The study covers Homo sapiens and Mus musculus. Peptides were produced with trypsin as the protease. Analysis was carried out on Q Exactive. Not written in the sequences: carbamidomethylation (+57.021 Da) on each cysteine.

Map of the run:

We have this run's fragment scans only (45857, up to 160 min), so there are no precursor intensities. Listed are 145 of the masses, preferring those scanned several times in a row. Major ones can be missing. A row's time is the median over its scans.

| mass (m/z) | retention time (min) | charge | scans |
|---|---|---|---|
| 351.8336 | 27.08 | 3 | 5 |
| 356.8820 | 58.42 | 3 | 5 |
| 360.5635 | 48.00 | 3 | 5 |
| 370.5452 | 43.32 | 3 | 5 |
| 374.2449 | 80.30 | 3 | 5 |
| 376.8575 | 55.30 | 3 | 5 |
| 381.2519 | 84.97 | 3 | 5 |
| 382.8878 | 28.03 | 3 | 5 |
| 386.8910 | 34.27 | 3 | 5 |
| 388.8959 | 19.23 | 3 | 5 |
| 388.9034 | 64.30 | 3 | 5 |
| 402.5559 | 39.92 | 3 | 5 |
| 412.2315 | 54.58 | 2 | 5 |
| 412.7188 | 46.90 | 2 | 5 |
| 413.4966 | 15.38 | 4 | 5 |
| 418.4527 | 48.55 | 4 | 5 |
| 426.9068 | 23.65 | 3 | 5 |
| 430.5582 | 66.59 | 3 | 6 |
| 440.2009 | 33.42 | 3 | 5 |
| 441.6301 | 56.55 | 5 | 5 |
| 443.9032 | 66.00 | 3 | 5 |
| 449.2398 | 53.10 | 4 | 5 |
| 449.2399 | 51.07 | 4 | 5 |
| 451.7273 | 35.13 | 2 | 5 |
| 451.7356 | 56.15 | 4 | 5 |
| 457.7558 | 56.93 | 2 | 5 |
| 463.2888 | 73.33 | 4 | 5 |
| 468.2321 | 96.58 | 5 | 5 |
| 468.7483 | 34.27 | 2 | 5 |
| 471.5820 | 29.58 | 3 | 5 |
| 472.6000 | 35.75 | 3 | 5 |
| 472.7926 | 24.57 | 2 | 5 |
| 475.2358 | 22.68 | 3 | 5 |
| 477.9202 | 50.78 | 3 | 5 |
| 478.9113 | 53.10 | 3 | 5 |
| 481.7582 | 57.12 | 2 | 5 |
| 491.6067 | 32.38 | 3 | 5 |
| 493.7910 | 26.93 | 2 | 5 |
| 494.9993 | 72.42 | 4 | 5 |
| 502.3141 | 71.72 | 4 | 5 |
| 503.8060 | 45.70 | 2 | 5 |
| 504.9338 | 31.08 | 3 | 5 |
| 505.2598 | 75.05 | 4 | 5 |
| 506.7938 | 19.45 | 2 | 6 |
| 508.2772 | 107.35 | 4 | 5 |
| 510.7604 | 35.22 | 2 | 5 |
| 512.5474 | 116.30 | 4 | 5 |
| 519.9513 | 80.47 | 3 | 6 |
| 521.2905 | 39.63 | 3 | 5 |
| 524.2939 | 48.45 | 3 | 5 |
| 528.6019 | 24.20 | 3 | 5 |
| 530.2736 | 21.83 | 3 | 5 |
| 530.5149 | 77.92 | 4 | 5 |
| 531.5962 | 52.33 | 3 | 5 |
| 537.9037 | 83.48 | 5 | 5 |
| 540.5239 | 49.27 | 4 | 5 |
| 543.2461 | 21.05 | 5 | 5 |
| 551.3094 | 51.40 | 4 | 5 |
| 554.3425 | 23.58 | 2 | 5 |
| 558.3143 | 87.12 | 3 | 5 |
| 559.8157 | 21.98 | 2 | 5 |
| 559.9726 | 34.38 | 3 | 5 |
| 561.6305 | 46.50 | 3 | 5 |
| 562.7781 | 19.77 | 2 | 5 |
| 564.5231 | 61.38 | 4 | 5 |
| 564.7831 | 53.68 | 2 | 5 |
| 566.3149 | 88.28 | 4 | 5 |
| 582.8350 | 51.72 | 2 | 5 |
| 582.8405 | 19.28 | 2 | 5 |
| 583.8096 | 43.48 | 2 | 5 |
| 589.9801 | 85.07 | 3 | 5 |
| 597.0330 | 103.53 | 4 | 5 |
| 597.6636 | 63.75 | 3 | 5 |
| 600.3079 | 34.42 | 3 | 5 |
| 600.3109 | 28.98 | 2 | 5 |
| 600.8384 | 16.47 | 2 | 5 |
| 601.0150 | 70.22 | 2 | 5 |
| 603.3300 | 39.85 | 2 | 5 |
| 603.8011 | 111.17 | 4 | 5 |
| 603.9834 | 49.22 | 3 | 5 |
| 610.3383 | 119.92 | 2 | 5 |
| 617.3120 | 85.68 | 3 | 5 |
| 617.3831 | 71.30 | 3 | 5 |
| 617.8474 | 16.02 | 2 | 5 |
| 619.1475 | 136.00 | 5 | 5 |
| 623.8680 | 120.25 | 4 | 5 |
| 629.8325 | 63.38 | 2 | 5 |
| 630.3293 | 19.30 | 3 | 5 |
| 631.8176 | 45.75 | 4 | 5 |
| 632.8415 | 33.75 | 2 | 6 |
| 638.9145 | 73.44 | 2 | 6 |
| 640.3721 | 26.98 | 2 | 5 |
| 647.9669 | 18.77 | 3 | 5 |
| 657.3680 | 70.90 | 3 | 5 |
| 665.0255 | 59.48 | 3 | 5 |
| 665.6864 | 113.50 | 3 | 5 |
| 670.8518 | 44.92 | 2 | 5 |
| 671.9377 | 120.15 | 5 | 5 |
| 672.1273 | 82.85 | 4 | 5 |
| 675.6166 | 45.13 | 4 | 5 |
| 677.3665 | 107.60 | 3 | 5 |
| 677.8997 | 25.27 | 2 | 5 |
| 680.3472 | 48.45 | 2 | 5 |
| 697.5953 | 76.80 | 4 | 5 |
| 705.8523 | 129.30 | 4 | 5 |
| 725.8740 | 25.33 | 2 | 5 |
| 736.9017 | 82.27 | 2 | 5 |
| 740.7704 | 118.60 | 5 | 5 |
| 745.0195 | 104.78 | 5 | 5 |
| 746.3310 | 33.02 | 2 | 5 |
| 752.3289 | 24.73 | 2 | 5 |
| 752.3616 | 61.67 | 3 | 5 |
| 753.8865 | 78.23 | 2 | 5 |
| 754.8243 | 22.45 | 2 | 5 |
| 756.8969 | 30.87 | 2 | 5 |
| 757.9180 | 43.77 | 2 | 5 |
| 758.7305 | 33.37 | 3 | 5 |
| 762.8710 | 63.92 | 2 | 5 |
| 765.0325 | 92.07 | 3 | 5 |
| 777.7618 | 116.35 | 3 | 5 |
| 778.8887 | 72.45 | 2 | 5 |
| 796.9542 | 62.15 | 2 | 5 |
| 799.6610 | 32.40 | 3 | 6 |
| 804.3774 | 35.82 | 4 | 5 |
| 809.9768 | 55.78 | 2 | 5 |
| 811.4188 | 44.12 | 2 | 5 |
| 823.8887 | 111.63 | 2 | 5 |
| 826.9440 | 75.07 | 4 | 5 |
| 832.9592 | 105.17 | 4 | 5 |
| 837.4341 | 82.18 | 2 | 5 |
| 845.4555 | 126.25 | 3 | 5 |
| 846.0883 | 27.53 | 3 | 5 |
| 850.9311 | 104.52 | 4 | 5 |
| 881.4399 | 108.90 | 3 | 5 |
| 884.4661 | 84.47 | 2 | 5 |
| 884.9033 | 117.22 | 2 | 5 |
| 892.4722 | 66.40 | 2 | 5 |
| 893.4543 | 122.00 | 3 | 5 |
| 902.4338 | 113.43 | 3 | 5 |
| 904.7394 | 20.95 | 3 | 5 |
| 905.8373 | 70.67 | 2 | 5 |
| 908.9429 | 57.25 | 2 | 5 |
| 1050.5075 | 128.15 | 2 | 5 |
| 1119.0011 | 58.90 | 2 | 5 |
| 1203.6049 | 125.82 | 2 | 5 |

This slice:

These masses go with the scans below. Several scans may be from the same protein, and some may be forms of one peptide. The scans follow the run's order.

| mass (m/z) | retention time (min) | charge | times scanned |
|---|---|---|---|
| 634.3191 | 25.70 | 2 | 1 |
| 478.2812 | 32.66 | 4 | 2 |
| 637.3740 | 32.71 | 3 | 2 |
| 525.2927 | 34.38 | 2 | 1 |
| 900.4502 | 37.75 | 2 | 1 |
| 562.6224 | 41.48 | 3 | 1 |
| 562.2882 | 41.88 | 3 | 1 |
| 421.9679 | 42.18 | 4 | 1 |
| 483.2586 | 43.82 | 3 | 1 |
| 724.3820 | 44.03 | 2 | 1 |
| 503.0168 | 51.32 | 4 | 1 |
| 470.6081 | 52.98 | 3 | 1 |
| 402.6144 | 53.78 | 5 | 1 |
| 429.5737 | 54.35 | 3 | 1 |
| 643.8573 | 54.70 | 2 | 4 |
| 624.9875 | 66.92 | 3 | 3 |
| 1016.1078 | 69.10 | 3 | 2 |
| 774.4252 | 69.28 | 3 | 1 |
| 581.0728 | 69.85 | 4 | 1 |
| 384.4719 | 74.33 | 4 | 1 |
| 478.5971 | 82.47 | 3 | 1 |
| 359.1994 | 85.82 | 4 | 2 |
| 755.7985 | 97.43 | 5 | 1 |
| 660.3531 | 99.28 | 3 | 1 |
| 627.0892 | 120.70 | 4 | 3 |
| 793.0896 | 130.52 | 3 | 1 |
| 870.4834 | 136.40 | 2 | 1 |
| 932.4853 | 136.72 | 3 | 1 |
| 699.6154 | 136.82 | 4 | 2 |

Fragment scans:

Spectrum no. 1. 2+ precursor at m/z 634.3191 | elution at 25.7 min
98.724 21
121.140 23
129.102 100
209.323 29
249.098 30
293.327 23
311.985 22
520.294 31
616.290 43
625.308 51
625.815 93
Top candidate: KEDNRYSDLK
Probability: 0.60
Other candidates: something else 0.40
Identified fragments: y1-H2O (129.102); y5 (625.308); precursor-NH3++ (625.815)

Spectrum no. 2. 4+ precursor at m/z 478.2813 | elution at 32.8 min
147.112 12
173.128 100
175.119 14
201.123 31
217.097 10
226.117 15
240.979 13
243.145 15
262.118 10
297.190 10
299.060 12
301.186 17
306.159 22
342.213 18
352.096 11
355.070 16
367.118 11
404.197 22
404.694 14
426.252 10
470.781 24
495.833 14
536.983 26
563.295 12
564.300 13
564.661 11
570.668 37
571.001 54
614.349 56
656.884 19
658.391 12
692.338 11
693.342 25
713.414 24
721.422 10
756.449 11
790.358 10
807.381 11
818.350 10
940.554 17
Top candidate: TVTPAKAVTTPGKKGATPGK
Probability: 0.90
Identified fragments: y1 (147.112); a2 (173.128); b2 (201.123); internal PAK (297.190); y3 (301.186); b9-H2O++ (426.252); y10++ (470.781); y17+++ (536.983); y18+++ (570.668); y18+++ isotope (571.001); y14++ (656.884); y7 (658.391); y16++ (756.449); y10 (940.554)

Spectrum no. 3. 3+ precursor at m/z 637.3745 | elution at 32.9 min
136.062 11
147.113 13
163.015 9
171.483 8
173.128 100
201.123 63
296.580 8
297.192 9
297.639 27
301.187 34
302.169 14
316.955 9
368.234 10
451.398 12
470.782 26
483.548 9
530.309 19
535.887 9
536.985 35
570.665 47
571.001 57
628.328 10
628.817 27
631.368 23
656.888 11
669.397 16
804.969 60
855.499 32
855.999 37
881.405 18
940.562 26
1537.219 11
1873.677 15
Same neutral mass as scan 2, at another charge and at about the same time. The peaks in common include that scan's b2, y1, y3, y10, y10++, y14++, y17+++ and y18+++.
Top candidate: TVTPAKAVTTPGKKGATPGK
Probability: 0.90
Identified fragments: y1 (147.113); a2 (173.128); b2 (201.123); internal PAK (297.192); y3 (301.187); b3 (302.169); y10++ (470.782); y17+++ (536.985); y18+++ (570.665); y18+++ isotope (571.001); precursor-H2O+++ (631.368); y14++ (656.888); b7 (669.397); y17++ (804.969); y18++ (855.499); y18++ isotope (855.999); y10 (940.562)

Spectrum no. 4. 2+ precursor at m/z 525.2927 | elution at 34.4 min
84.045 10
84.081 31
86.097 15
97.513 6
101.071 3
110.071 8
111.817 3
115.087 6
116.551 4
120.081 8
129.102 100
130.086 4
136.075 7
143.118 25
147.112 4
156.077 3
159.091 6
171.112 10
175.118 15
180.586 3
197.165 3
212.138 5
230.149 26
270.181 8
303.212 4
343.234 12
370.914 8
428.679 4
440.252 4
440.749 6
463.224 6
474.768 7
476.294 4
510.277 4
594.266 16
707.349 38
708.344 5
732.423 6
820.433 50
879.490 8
Top candidate: TKILMNSSR
Probability: 0.99
Identified fragments: immonium K-NH3 (84.081); immonium L/I (86.097); y1 (175.118); b2-H2O (212.138); b2 (230.149); b3 (343.234); y4 (463.224); y8++ (474.768); y5 (594.266); y6 (707.349); y7 (820.433)

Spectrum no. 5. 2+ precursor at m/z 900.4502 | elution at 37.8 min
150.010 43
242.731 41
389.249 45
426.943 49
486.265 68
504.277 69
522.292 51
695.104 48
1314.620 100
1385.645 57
Top candidate: KTGQAPGYSYTAAN[+0.9840]KNK
Probability: 0.80
Other candidates: KTGQAPGYSYTAANKN[+0.9840]K 0.05; something else 0.15
Identified fragments for the first candidate: y3 (389.249); b5 (486.265); y4 (504.277); y12 (1314.620); y13 (1385.645)

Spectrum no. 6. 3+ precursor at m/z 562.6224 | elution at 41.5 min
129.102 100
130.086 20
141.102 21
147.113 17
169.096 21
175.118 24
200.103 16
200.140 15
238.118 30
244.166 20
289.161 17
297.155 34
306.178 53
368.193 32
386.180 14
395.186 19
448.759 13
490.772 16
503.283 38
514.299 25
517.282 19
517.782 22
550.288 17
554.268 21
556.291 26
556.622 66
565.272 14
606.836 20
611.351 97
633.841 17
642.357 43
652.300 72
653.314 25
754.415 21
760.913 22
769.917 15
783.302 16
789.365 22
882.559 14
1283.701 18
Top candidate: GGLRKPEASHSFENR isolated at M+1
Probability: 0.85
Other candidates: something else 0.15
Identified fragments: y1 (175.118); a3 (200.140); y2 (289.161); y6-H2O++ (386.180); y6++ (395.186); b9++ (448.759); b10++ (517.282); b10++ isotope (517.782); precursor-H2O+++ (556.291); precursor-NH3+++ (556.622); y4 (565.272); y5 (652.300); y6 (789.365)

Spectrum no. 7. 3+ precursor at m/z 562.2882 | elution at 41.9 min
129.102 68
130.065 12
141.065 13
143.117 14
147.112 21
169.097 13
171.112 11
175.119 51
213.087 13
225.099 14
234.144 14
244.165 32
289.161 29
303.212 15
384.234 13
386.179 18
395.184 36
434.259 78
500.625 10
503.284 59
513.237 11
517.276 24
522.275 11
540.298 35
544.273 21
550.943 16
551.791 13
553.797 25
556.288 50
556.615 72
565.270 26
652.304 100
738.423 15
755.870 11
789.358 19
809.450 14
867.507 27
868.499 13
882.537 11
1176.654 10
Top candidate: GGLRKPEASHSFENR
Probability: 0.99
Identified fragments: internal GL-CO (143.117); internal GL (171.112); y1 (175.119); internal SH (225.099); y2 (289.161); b4 (384.234); y6-H2O++ (386.179); y6++ (395.184); b10++ (517.276); b11-H2O++ (551.791); precursor-H2O+++ (556.288); precursor-NH3+++ (556.615); y4 (565.270); y5 (652.304); b7 (738.423); b14++ (755.870); y6 (789.358)

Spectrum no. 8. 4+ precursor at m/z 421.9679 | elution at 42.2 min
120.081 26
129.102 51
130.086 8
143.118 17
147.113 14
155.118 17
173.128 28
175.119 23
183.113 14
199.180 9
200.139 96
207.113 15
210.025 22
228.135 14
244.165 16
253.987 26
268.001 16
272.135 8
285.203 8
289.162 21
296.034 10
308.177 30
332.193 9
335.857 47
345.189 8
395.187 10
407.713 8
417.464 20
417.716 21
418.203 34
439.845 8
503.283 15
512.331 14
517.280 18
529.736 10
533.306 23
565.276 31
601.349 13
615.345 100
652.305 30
Same neutral mass as scan 7, in a different charge state and at about the same time. The peaks in common include scan 7's b10++, y1, y2, y4, y5 and y6++.
Top candidate: GGLRKPEASHSFENR
Probability: 0.99
Identified fragments: immonium F (120.081); y1 (175.119); a3 (200.139); b3 (228.135); y2-NH3 (272.135); internal RK (285.203); y2 (289.162); b10+++ (345.189); y6++ (395.187); y14++++ (407.713); precursor-H2O++++ (417.464); precursor-NH3++++ (417.716); y3 (418.203); b5 (512.331); b10++ (517.280); y9-H2O++ (529.736); y4 (565.276); y5 (652.305)

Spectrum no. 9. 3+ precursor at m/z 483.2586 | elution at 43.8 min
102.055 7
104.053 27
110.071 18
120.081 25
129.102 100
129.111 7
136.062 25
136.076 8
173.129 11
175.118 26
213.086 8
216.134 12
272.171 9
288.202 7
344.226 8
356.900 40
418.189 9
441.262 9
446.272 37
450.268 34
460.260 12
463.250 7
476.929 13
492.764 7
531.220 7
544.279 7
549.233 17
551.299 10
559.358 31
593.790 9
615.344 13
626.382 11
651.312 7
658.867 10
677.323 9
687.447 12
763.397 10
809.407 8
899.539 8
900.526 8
Top candidate: MSKSDPDKLATVR
Probability: 0.99
Identified fragments: immonium M (104.053); y1 (175.118); y6++ (344.226); internal SKSD (418.189); y8-H2O++ (441.262); y4 (446.272); y8++ (450.268); b5-H2O (531.220); b5 (549.233); y10++ (551.299); y5 (559.358); y11++ (615.344); y12++ (658.867); y6 (687.447); y8 (899.539)

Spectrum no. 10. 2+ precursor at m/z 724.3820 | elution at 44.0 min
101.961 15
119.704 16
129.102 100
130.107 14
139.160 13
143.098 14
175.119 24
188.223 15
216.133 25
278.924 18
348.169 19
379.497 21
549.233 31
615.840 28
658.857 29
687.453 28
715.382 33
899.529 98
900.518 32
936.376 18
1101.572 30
The same neutral mass as scan 9, at another charge and at about the same time. Recurring here: scan 9's b5, y1, y6, y8 and y12++.
Top candidate: MSKSDPDKLATVR
Probability: 0.90
Identified fragments: y1 (175.119); internal SK (216.133); b5 (549.233); y12++ (658.857); y6 (687.453); precursor-H2O++ (715.382); y8 (899.529); y10 (1101.572)

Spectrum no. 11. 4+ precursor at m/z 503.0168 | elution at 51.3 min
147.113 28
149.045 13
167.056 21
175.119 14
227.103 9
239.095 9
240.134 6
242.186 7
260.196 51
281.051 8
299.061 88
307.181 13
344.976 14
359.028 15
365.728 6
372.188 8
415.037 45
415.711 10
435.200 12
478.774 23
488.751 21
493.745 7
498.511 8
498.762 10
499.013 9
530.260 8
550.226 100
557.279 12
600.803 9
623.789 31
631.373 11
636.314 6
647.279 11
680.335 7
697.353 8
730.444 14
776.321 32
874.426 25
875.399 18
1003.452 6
Top candidate: GGLRKPEASHSFENRAPR
Probability: 0.90
Identified fragments: y1 (175.119); y5++ (307.181); y8++ (488.751); precursor-H2O++++ (498.511); precursor-NH3++++ (498.762); precursor-NH3++++ isotope (499.013); y9++ (557.279); y10++ (600.803); y11++ (636.314)
Likely co-fragmented peptide: RYDDPEVQKDIK (3+), giving y1 (147.113); y2 (260.196); b3 (435.200); b4 (550.226); y5 (631.373); b5 (647.279); y6 (730.444); b6 (776.321); b8 (1003.452)

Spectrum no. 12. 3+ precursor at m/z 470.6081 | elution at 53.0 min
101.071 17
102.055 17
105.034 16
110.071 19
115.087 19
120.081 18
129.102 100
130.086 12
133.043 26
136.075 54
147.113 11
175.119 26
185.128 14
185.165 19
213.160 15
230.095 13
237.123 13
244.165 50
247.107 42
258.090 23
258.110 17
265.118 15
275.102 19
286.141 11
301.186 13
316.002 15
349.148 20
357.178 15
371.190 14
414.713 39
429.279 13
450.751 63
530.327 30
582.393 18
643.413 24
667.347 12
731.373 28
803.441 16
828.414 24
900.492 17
Top candidate: KAGLVIPPEKSDR
Probability: 0.90
Identified fragments: immonium E (102.055); b3-H2O++ (120.081); y1 (175.119); y6-H2O++ (357.178); y7++ (414.713); b6 (582.393); y6 (731.373); y7 (828.414)
Likely co-fragmented peptide: EYGCPCITGKPK (3+), giving y1 (147.113); y2 (244.165); y4 (429.279); y5 (530.327); y6 (643.413); y7 (803.441); y8 (900.492)

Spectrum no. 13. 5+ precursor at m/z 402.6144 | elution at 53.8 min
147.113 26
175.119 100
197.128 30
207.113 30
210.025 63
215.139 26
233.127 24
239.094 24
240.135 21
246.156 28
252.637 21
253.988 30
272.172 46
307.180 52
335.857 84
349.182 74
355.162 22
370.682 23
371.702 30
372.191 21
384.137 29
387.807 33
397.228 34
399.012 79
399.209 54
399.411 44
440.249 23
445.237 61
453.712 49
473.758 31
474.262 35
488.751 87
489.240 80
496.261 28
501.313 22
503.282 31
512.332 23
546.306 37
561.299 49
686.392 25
Same neutral mass as scan 11, at another charge, but 2 min later. Recurring here: that scan's y1, y5++ and y8++.
Top candidate: GGLRKPEASHSFENRAPR
Probability: 0.90
Identified fragments: y1 (175.119); y2 (272.172); y5++ (307.180); y6++ (371.702); precursor-H2O^5 (399.012); precursor-NH3^5 (399.209); precursor-NH3^5 isotope (399.411); y7++ (445.237); y8++ (488.751); b5 (512.332)

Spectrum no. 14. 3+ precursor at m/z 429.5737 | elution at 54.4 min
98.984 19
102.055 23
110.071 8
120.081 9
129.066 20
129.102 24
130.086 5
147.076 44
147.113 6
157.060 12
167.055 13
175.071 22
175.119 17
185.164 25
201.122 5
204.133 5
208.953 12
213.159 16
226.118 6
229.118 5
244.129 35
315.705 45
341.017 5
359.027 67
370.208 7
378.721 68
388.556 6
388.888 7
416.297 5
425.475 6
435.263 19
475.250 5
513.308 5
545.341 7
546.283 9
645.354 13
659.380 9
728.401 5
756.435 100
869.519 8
Top candidate: SSSGVIPNEKIR
Probability: 0.99
Identified fragments: immonium E (102.055); a2 (147.076); b2-H2O (157.060); b2 (175.071); y1 (175.119); internal VI-CO (185.164); internal VI (213.159); internal SGV-H2O (226.118); internal SGV (244.129); y6-NH3++ (370.208); y6++ (378.721); y3 (416.297); y7++ (435.263); y9++ (513.308); y4 (545.341); y5 (659.380); y6 (756.435); y7 (869.519)

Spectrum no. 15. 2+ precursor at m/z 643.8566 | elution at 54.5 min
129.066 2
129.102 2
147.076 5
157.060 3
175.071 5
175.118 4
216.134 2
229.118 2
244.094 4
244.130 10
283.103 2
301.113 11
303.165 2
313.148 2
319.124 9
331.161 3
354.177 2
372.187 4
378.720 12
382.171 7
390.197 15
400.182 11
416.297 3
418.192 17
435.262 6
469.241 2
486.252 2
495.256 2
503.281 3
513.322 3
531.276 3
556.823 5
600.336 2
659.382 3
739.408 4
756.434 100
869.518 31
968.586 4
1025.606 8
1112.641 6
The same neutral mass as scan 14, at another charge and at about the same time. Recurring here: scan 14's b2, y1, y3, y5, y6, y6++, y7 and y7++.
Top candidate: SSSGVIPNEKIR
Probability: 0.99
Identified fragments: a2 (147.076); b2-H2O (157.060); b2 (175.071); y1 (175.118); b3-H2O (244.094); internal SGV (244.130); b4-H2O (301.113); b4 (319.124); internal SSGV (331.161); internal NEK-H2O (354.177); internal NEK (372.187); y6++ (378.720); a5 (390.197); b5-H2O (400.182); y3 (416.297); b5 (418.192); y7++ (435.262); internal PNEK (469.241); a6 (503.281); b6 (531.276); y10++ (556.823); y11++ (600.336); y5 (659.382); y6-NH3 (739.408); y6 (756.434); y7 (869.518); y8 (968.586); y9 (1025.606); y10 (1112.641)

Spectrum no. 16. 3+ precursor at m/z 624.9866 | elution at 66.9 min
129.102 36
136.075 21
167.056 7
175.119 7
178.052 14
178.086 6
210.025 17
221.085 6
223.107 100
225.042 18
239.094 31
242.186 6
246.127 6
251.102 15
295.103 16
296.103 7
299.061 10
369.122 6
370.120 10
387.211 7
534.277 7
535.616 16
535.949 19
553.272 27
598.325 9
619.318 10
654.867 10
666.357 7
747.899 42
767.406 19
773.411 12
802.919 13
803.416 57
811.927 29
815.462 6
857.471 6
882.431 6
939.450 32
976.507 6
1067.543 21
Top candidate: SYQGELKKGDTIYNTR
Probability: 0.99
Identified fragments: immonium Y (136.075); y1 (175.119); a2 (223.107); internal LK (242.186); b2 (251.102); y9++ (534.277); y4 (553.272); y10++ (598.325); y11++ (654.867); y5 (666.357); y13++ (747.899); y6 (767.406); y14-H2O++ (802.919); y14-NH3++ (803.416); y14++ (811.927); y7 (882.431); y8 (939.450); y9 (1067.543)

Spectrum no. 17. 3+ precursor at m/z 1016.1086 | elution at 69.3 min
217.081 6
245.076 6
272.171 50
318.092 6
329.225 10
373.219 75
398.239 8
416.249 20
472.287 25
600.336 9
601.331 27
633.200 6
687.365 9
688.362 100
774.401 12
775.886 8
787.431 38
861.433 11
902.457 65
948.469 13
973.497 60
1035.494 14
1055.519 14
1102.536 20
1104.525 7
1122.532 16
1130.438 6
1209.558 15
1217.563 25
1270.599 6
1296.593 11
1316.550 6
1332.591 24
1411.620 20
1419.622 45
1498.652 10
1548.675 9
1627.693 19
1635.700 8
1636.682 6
Top candidate: KVTSPSSSSSSSSSDSESDDEADVSEVTPR
Probability: 0.99
Identified fragments: internal SE (217.081); internal DE (245.076); y2 (272.171); internal SDD (318.092); y3 (373.219); b4-H2O (398.239); b4 (416.249); y4 (472.287); b6 (600.336); y5 (601.331); b7 (687.365); y6 (688.362); b8 (774.401); y7 (787.431); b9 (861.433); y8 (902.457); b10 (948.469); y9 (973.497); b11 (1035.494); y10 (1102.536); b12-H2O (1104.525); b12 (1122.532); b23++ (1130.438); b13 (1209.558); y11 (1217.563); b14 (1296.593); y12 (1332.591); b15 (1411.620); y13 (1419.622); b16 (1498.652); y14 (1548.675); b17 (1627.693); y15 (1635.700)

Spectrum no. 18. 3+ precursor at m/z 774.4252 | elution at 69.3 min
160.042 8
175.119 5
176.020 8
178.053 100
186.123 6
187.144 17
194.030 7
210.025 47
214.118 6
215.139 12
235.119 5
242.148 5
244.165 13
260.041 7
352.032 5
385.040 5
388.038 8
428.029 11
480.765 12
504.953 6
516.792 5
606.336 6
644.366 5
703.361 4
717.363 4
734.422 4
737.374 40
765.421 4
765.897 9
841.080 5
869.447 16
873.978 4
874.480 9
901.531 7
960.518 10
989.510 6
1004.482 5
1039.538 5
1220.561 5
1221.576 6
Top candidate: TLLQKPHVDITDPEKPHQPK
Probability: 0.90
Identified fragments: a2 (187.144); b2 (215.139); y2 (244.165); y8++ (480.765); b9++ (516.792); y5 (606.336); internal PEKPHQ (717.363); y6 (734.422); y15++ (869.447); y8 (960.518); b18++ (1039.538)

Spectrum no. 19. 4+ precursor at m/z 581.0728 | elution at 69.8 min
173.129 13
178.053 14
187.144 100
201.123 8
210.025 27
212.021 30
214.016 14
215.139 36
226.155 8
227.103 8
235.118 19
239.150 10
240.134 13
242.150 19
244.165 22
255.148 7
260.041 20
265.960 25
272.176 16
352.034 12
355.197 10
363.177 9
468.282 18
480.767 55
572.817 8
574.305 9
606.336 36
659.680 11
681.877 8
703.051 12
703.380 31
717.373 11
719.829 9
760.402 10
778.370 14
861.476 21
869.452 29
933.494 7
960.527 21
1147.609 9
The same neutral mass as scan 18, in a different charge state. Shared peaks include that scan's b2, y2, y5, y8, y8++ and y15++.
Top candidate: TLLQKPHVDITDPEKPHQPK
Probability: 0.90
Identified fragments: a2 (187.144); b2 (215.139); y2-H2O (226.155); internal PE (227.103); internal PH (235.118); internal LQ (242.150); y2 (244.165); y4++ (255.148); y3-NH3 (355.197); internal PHQ (363.177); y8++ (480.767); y5 (606.336); y18+++ (703.051); internal PEKPHQ (717.373); y15++ (869.452); y16++ (933.494); y8 (960.527)

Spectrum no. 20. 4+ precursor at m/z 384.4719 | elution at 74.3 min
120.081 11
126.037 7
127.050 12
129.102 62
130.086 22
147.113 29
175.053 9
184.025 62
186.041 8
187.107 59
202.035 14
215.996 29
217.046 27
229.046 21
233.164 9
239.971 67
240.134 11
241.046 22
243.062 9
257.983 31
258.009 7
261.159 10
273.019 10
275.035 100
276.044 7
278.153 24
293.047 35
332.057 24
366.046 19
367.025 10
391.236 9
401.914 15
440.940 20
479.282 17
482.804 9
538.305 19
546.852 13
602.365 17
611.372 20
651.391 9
Top candidate: [+42.0106]-GDVEKGKKIFIMK
Probability: 0.99
Identified fragments: immonium F (120.081); y1-H2O (129.102); y1-NH3 (130.086); y1 (147.113); y2 (278.153); y3 (391.236); y11+++ (440.940); y12+++ (479.282); y8++ (482.804); y4 (538.305); y9++ (546.852); y10-H2O++ (602.365); y10++ (611.372); y5 (651.391)

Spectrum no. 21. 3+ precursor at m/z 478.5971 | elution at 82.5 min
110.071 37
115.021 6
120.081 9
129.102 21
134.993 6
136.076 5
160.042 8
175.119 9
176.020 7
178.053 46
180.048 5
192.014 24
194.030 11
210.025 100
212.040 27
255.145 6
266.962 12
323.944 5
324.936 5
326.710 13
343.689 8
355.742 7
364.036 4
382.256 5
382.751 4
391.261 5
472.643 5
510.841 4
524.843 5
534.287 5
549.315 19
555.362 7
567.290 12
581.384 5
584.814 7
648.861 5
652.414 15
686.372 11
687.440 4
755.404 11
Top candidate: HKTGPNLHGLFGR
Probability: 0.99
Identified fragments: immonium H (110.071); immonium F (120.081); y1 (175.119); y6++ (343.689); y10++ (534.287); y5 (549.315); y11++ (584.814); y12++ (648.861); y6 (686.372)

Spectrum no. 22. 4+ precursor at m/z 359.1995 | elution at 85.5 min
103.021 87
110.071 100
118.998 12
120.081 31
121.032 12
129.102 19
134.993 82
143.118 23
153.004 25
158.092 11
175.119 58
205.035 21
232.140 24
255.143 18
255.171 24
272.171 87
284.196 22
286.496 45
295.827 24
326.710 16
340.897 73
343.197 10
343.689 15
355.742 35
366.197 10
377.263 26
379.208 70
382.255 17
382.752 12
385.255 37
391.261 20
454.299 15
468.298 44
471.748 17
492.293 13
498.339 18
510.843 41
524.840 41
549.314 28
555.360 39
The same neutral mass as scan 21, at another charge, but 3 min later. Shared peaks include that scan's y1, y5 and y6++.
Top candidate: HKTGPNLHGLFGR
Probability: 0.99
Identified fragments: immonium H (110.071); immonium F (120.081); y1-NH3 (158.092); y1 (175.119); y2 (232.140); b8+++ (295.827); y6++ (343.689); b7-NH3++ (366.197); y3 (379.208); b9++ (471.748); y4 (492.293); y5 (549.314)

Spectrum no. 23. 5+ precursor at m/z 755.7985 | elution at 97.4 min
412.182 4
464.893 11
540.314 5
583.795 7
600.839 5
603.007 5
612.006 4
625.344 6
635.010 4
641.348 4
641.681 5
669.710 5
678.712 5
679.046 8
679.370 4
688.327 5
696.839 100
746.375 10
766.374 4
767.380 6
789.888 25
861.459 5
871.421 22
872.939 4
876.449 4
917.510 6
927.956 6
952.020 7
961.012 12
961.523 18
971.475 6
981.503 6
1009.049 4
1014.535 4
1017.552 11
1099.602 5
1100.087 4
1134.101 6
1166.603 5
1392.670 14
Top candidate: no confident match

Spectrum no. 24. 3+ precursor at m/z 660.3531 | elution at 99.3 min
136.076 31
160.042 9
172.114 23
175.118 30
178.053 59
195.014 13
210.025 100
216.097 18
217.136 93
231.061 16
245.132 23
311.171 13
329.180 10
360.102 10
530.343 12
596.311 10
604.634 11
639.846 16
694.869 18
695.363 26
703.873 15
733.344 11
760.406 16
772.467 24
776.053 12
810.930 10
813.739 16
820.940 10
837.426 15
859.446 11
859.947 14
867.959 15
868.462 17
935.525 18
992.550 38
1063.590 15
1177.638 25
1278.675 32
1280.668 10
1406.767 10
Top candidate: MLNTLQTNAGYLEQVKR
Probability: 0.99
Identified fragments: immonium Y (136.076); y1 (175.118); internal NT (216.097); a2 (217.136); b2 (245.132); internal LNT-H2O (311.171); internal LNT (329.180); y4 (530.343); y11++ (639.846); y12-H2O++ (694.869); y12-NH3++ (695.363); y12++ (703.873); y13++ (760.406); y6 (772.467); y14++ (810.930); y15-NH3++ (859.446); y15-NH3++ isotope (859.947); y15++ (867.959); y15++ isotope (868.462); y7 (935.525); y8 (992.550); y9 (1063.590); y10 (1177.638); y11 (1278.675)

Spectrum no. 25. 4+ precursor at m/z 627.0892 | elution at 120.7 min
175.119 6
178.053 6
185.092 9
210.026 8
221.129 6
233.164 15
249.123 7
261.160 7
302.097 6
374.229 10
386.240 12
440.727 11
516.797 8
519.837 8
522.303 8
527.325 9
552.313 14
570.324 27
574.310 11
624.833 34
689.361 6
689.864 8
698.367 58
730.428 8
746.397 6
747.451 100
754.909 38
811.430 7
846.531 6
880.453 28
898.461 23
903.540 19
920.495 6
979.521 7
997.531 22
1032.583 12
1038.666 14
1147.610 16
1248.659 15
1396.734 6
Top candidate: KVASPSPSGSVLFTDEGVPKFLSR
Probability: 0.99
Identified fragments: y1 (175.119); internal SP (185.092); internal FT-CO (221.129); internal LF-CO (233.164); internal FT (249.123); internal LF (261.160); internal DEG (302.097); y6++ (374.229); b4 (386.240); b10-H2O++ (440.727); y9++ (516.797); y4 (522.303); b6-H2O (552.313); b6 (570.324); y10++ (574.310); y11++ (624.833); y12-H2O++ (689.361); y12-H2O++ isotope (689.864); y12++ (698.367); y6-NH3 (730.428); y13-NH3++ (746.397); y6 (747.451); y13++ (754.909); b9 (811.430); b10-H2O (880.453); b10 (898.461); y8 (903.540); b11-H2O (979.521); b11 (997.531); y9 (1032.583); y10 (1147.610); y11 (1248.659)

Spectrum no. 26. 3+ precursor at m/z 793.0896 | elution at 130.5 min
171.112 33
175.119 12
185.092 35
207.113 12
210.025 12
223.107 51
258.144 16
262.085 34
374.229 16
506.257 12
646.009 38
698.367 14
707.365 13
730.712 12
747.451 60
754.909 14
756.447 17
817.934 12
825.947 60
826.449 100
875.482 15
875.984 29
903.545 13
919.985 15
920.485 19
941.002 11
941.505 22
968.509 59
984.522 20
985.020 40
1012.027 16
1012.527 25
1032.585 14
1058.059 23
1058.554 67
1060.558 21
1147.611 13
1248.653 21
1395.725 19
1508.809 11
Compared with scan 25, this peptide measures about 128.08 Da lighter. The peaks in common include that scan's y6, y6++, y8, y9, y10, y11, y12++ and y13++.
Top candidate: VASPSPSGSVLFTDEGVPKFLSR
Probability: 0.90
Identified fragments: b2 (171.112); y1 (175.119); internal SP (185.092); b3 (258.144); y6++ (374.229); y12++ (698.367); y6 (747.451); y13++ (754.909); y8 (903.545); y17++ (919.985); y17++ isotope (920.485); y18++ (968.509); y19++ (1012.027); y19++ isotope (1012.527); y9 (1032.585); b21++ (1058.554); y20++ (1060.558); y10 (1147.611); y11 (1248.653); y12 (1395.725); y13 (1508.809)

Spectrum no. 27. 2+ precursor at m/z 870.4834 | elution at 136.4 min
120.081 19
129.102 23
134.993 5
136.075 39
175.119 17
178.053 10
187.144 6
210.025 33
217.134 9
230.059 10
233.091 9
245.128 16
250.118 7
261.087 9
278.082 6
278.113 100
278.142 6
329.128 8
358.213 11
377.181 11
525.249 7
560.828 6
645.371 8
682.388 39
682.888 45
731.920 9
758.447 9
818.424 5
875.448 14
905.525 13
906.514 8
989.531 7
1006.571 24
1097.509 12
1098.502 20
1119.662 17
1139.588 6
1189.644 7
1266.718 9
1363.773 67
Top candidate: YNVPFLTFINKLDR
Probability: 0.90
Identified fragments: immonium F (120.081); immonium Y (136.075); y1 (175.119); internal PF-CO (217.134); internal PF (245.128); a2 (250.118); b2-NH3 (261.087); b2 (278.113); internal PFL (358.213); b3 (377.181); y5 (645.371); y11++ (682.388); y11++ isotope (682.888); y12++ (731.920); y6 (758.447); b7-NH3 (818.424); y7 (905.525); y8-NH3 (989.531); y8 (1006.571); y9 (1119.662); y10 (1266.718); y11 (1363.773)

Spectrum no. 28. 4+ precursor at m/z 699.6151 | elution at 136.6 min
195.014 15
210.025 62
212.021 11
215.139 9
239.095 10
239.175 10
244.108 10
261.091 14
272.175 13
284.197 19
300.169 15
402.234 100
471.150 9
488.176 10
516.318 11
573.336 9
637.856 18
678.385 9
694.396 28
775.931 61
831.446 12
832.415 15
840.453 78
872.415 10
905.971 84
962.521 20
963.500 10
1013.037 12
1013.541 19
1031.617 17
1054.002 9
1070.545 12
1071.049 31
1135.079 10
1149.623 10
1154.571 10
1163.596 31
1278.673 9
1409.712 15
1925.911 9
Top candidate: GIIWGEDTLMEYLENPKKYIPGTK
Probability: 0.99
Identified fragments: internal TL (215.139); internal WG (244.108); internal ME (261.091); internal IW-CO (272.175); b3 (284.197); internal IW (300.169); y4 (402.234); internal WGED (488.176); y9++ (516.318); y10++ (573.336); y11++ (637.856); y6 (678.385); y12++ (694.396); y13++ (775.931); y14-H2O++ (831.446); y14++ (840.453); b8 (872.415); y15++ (905.971); y16++ (962.521); y17++ (1013.037); y17++ isotope (1013.541); y9 (1031.617); y18++ (1070.545); y18++ isotope (1071.049); y19++ (1135.079); y20-H2O++ (1154.571); y20++ (1163.596)

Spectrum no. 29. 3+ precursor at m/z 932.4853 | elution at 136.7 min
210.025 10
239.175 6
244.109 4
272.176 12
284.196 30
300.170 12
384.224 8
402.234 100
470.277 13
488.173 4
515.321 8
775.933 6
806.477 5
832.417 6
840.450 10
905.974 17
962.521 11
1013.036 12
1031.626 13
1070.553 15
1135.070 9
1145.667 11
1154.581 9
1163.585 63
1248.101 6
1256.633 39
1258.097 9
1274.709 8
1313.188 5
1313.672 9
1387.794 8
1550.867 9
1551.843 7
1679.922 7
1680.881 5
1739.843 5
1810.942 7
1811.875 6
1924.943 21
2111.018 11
The same neutral mass as scan 28, at another charge and at about the same time. Recurring here: scan 28's y13++, y14++, y15++, y16++, y17++, y18++, y19++ and y20++.
Top candidate: GIIWGEDTLMEYLENPKKYIPGTK
Probability: 0.99
Identified fragments: internal WG (244.109); internal IW-CO (272.176); b3 (284.196); internal IW (300.170); y4-H2O (384.224); y4 (402.234); b4 (470.277); y5 (515.321); y13++ (775.933); y7 (806.477); y14++ (840.450); y15++ (905.974); y16++ (962.521); y17++ (1013.036); y9 (1031.626); y18++ (1070.553); y19++ (1135.070); y10 (1145.667); y20-H2O++ (1154.581); y20++ (1163.585); y21-NH3++ (1248.101); y21++ (1256.633); y11 (1274.709); y12 (1387.794); y13 (1550.867); y15 (1810.942)

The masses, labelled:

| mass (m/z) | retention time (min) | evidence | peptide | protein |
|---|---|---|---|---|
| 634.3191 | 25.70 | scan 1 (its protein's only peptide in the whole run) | KEDNRYSDLK (uncertain) | KCNQ3, if the peptide is right (rests on one peptide) |
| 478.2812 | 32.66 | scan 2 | TVTPAKAVTTPGKKGATPGK | NCL |
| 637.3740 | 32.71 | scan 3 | TVTPAKAVTTPGKKGATPGK | NCL |
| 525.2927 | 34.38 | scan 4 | TKILMNSSR | GFM1 |
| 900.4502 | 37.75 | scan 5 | KTGQAPGYSYTAAN[+0.9840]KNK (site uncertain) | CYCS |
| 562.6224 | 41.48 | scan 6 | GGLRKPEASHSFENR isolated at M+1 | NDUFV3 |
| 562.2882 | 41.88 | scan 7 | GGLRKPEASHSFENR | NDUFV3 |
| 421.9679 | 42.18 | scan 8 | GGLRKPEASHSFENR | NDUFV3 |
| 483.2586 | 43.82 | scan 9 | MSKSDPDKLATVR | WARS2 |
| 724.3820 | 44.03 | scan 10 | MSKSDPDKLATVR | WARS2 |
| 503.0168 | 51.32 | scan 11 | GGLRKPEASHSFENRAPR | NDUFV3 |
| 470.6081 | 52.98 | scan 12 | KAGLVIPPEKSDR | MRPL45 |
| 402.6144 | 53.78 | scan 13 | GGLRKPEASHSFENRAPR | NDUFV3 |
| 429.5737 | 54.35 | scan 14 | SSSGVIPNEKIR | GFM1 |
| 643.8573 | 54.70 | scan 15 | SSSGVIPNEKIR | GFM1 |
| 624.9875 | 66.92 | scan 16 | SYQGELKKGDTIYNTR | GFM1 |
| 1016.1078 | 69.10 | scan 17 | KVTSPSSSSSSSSSDSESDDEADVSEVTPR | NDUFV3 |
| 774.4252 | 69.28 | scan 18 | TLLQKPHVDITDPEKPHQPK | NDUFV3 |
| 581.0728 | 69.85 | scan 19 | TLLQKPHVDITDPEKPHQPK | NDUFV3 |
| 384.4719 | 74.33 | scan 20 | [+42.0106]-GDVEKGKKIFIMK | CYCS |
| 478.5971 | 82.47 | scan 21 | HKTGPNLHGLFGR | CYCS |
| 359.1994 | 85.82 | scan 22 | HKTGPNLHGLFGR | CYCS |
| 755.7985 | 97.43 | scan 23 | no label | - |
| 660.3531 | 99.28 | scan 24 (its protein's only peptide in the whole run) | MLNTLQTNAGYLEQVKR | FPGS (rests on one peptide) |
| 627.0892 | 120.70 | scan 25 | KVASPSPSGSVLFTDEGVPKFLSR | NDUFV3 |
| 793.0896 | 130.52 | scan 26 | VASPSPSGSVLFTDEGVPKFLSR | NDUFV3 |
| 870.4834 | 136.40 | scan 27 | YNVPFLTFINKLDR | GFM1 |
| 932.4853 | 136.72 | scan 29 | GIIWGEDTLMEYLENPKKYIPGTK | CYCS |
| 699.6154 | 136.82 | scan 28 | GIIWGEDTLMEYLENPKKYIPGTK | CYCS |

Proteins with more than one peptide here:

- Scans 4, 14, 15, 16 and 27: 4 peptides of Elongation factor G, mitochondrial (GFM1, Q96RP9). These scans cover residues 36-47, 165-178, 339-347 and 373-388 of its 751 residues.
- Scans 5, 20, 21, 22, 28 and 29: 4 peptides of Cytochrome c (CYCS, P99999). These scans cover residues 2-14 and 27-80 of its 105 residues.
- Scans 6, 7, 8, 11, 13, 17, 18, 19, 25 and 26: 6 peptides of Isoform 2 of NADH dehydrogenase [ubiquinone] flavoprotein 3, mitochondrial (NDUFV3, P56181-2). These scans cover residues 95-118, 147-176, 183-200 and 209-228 of its 473 residues.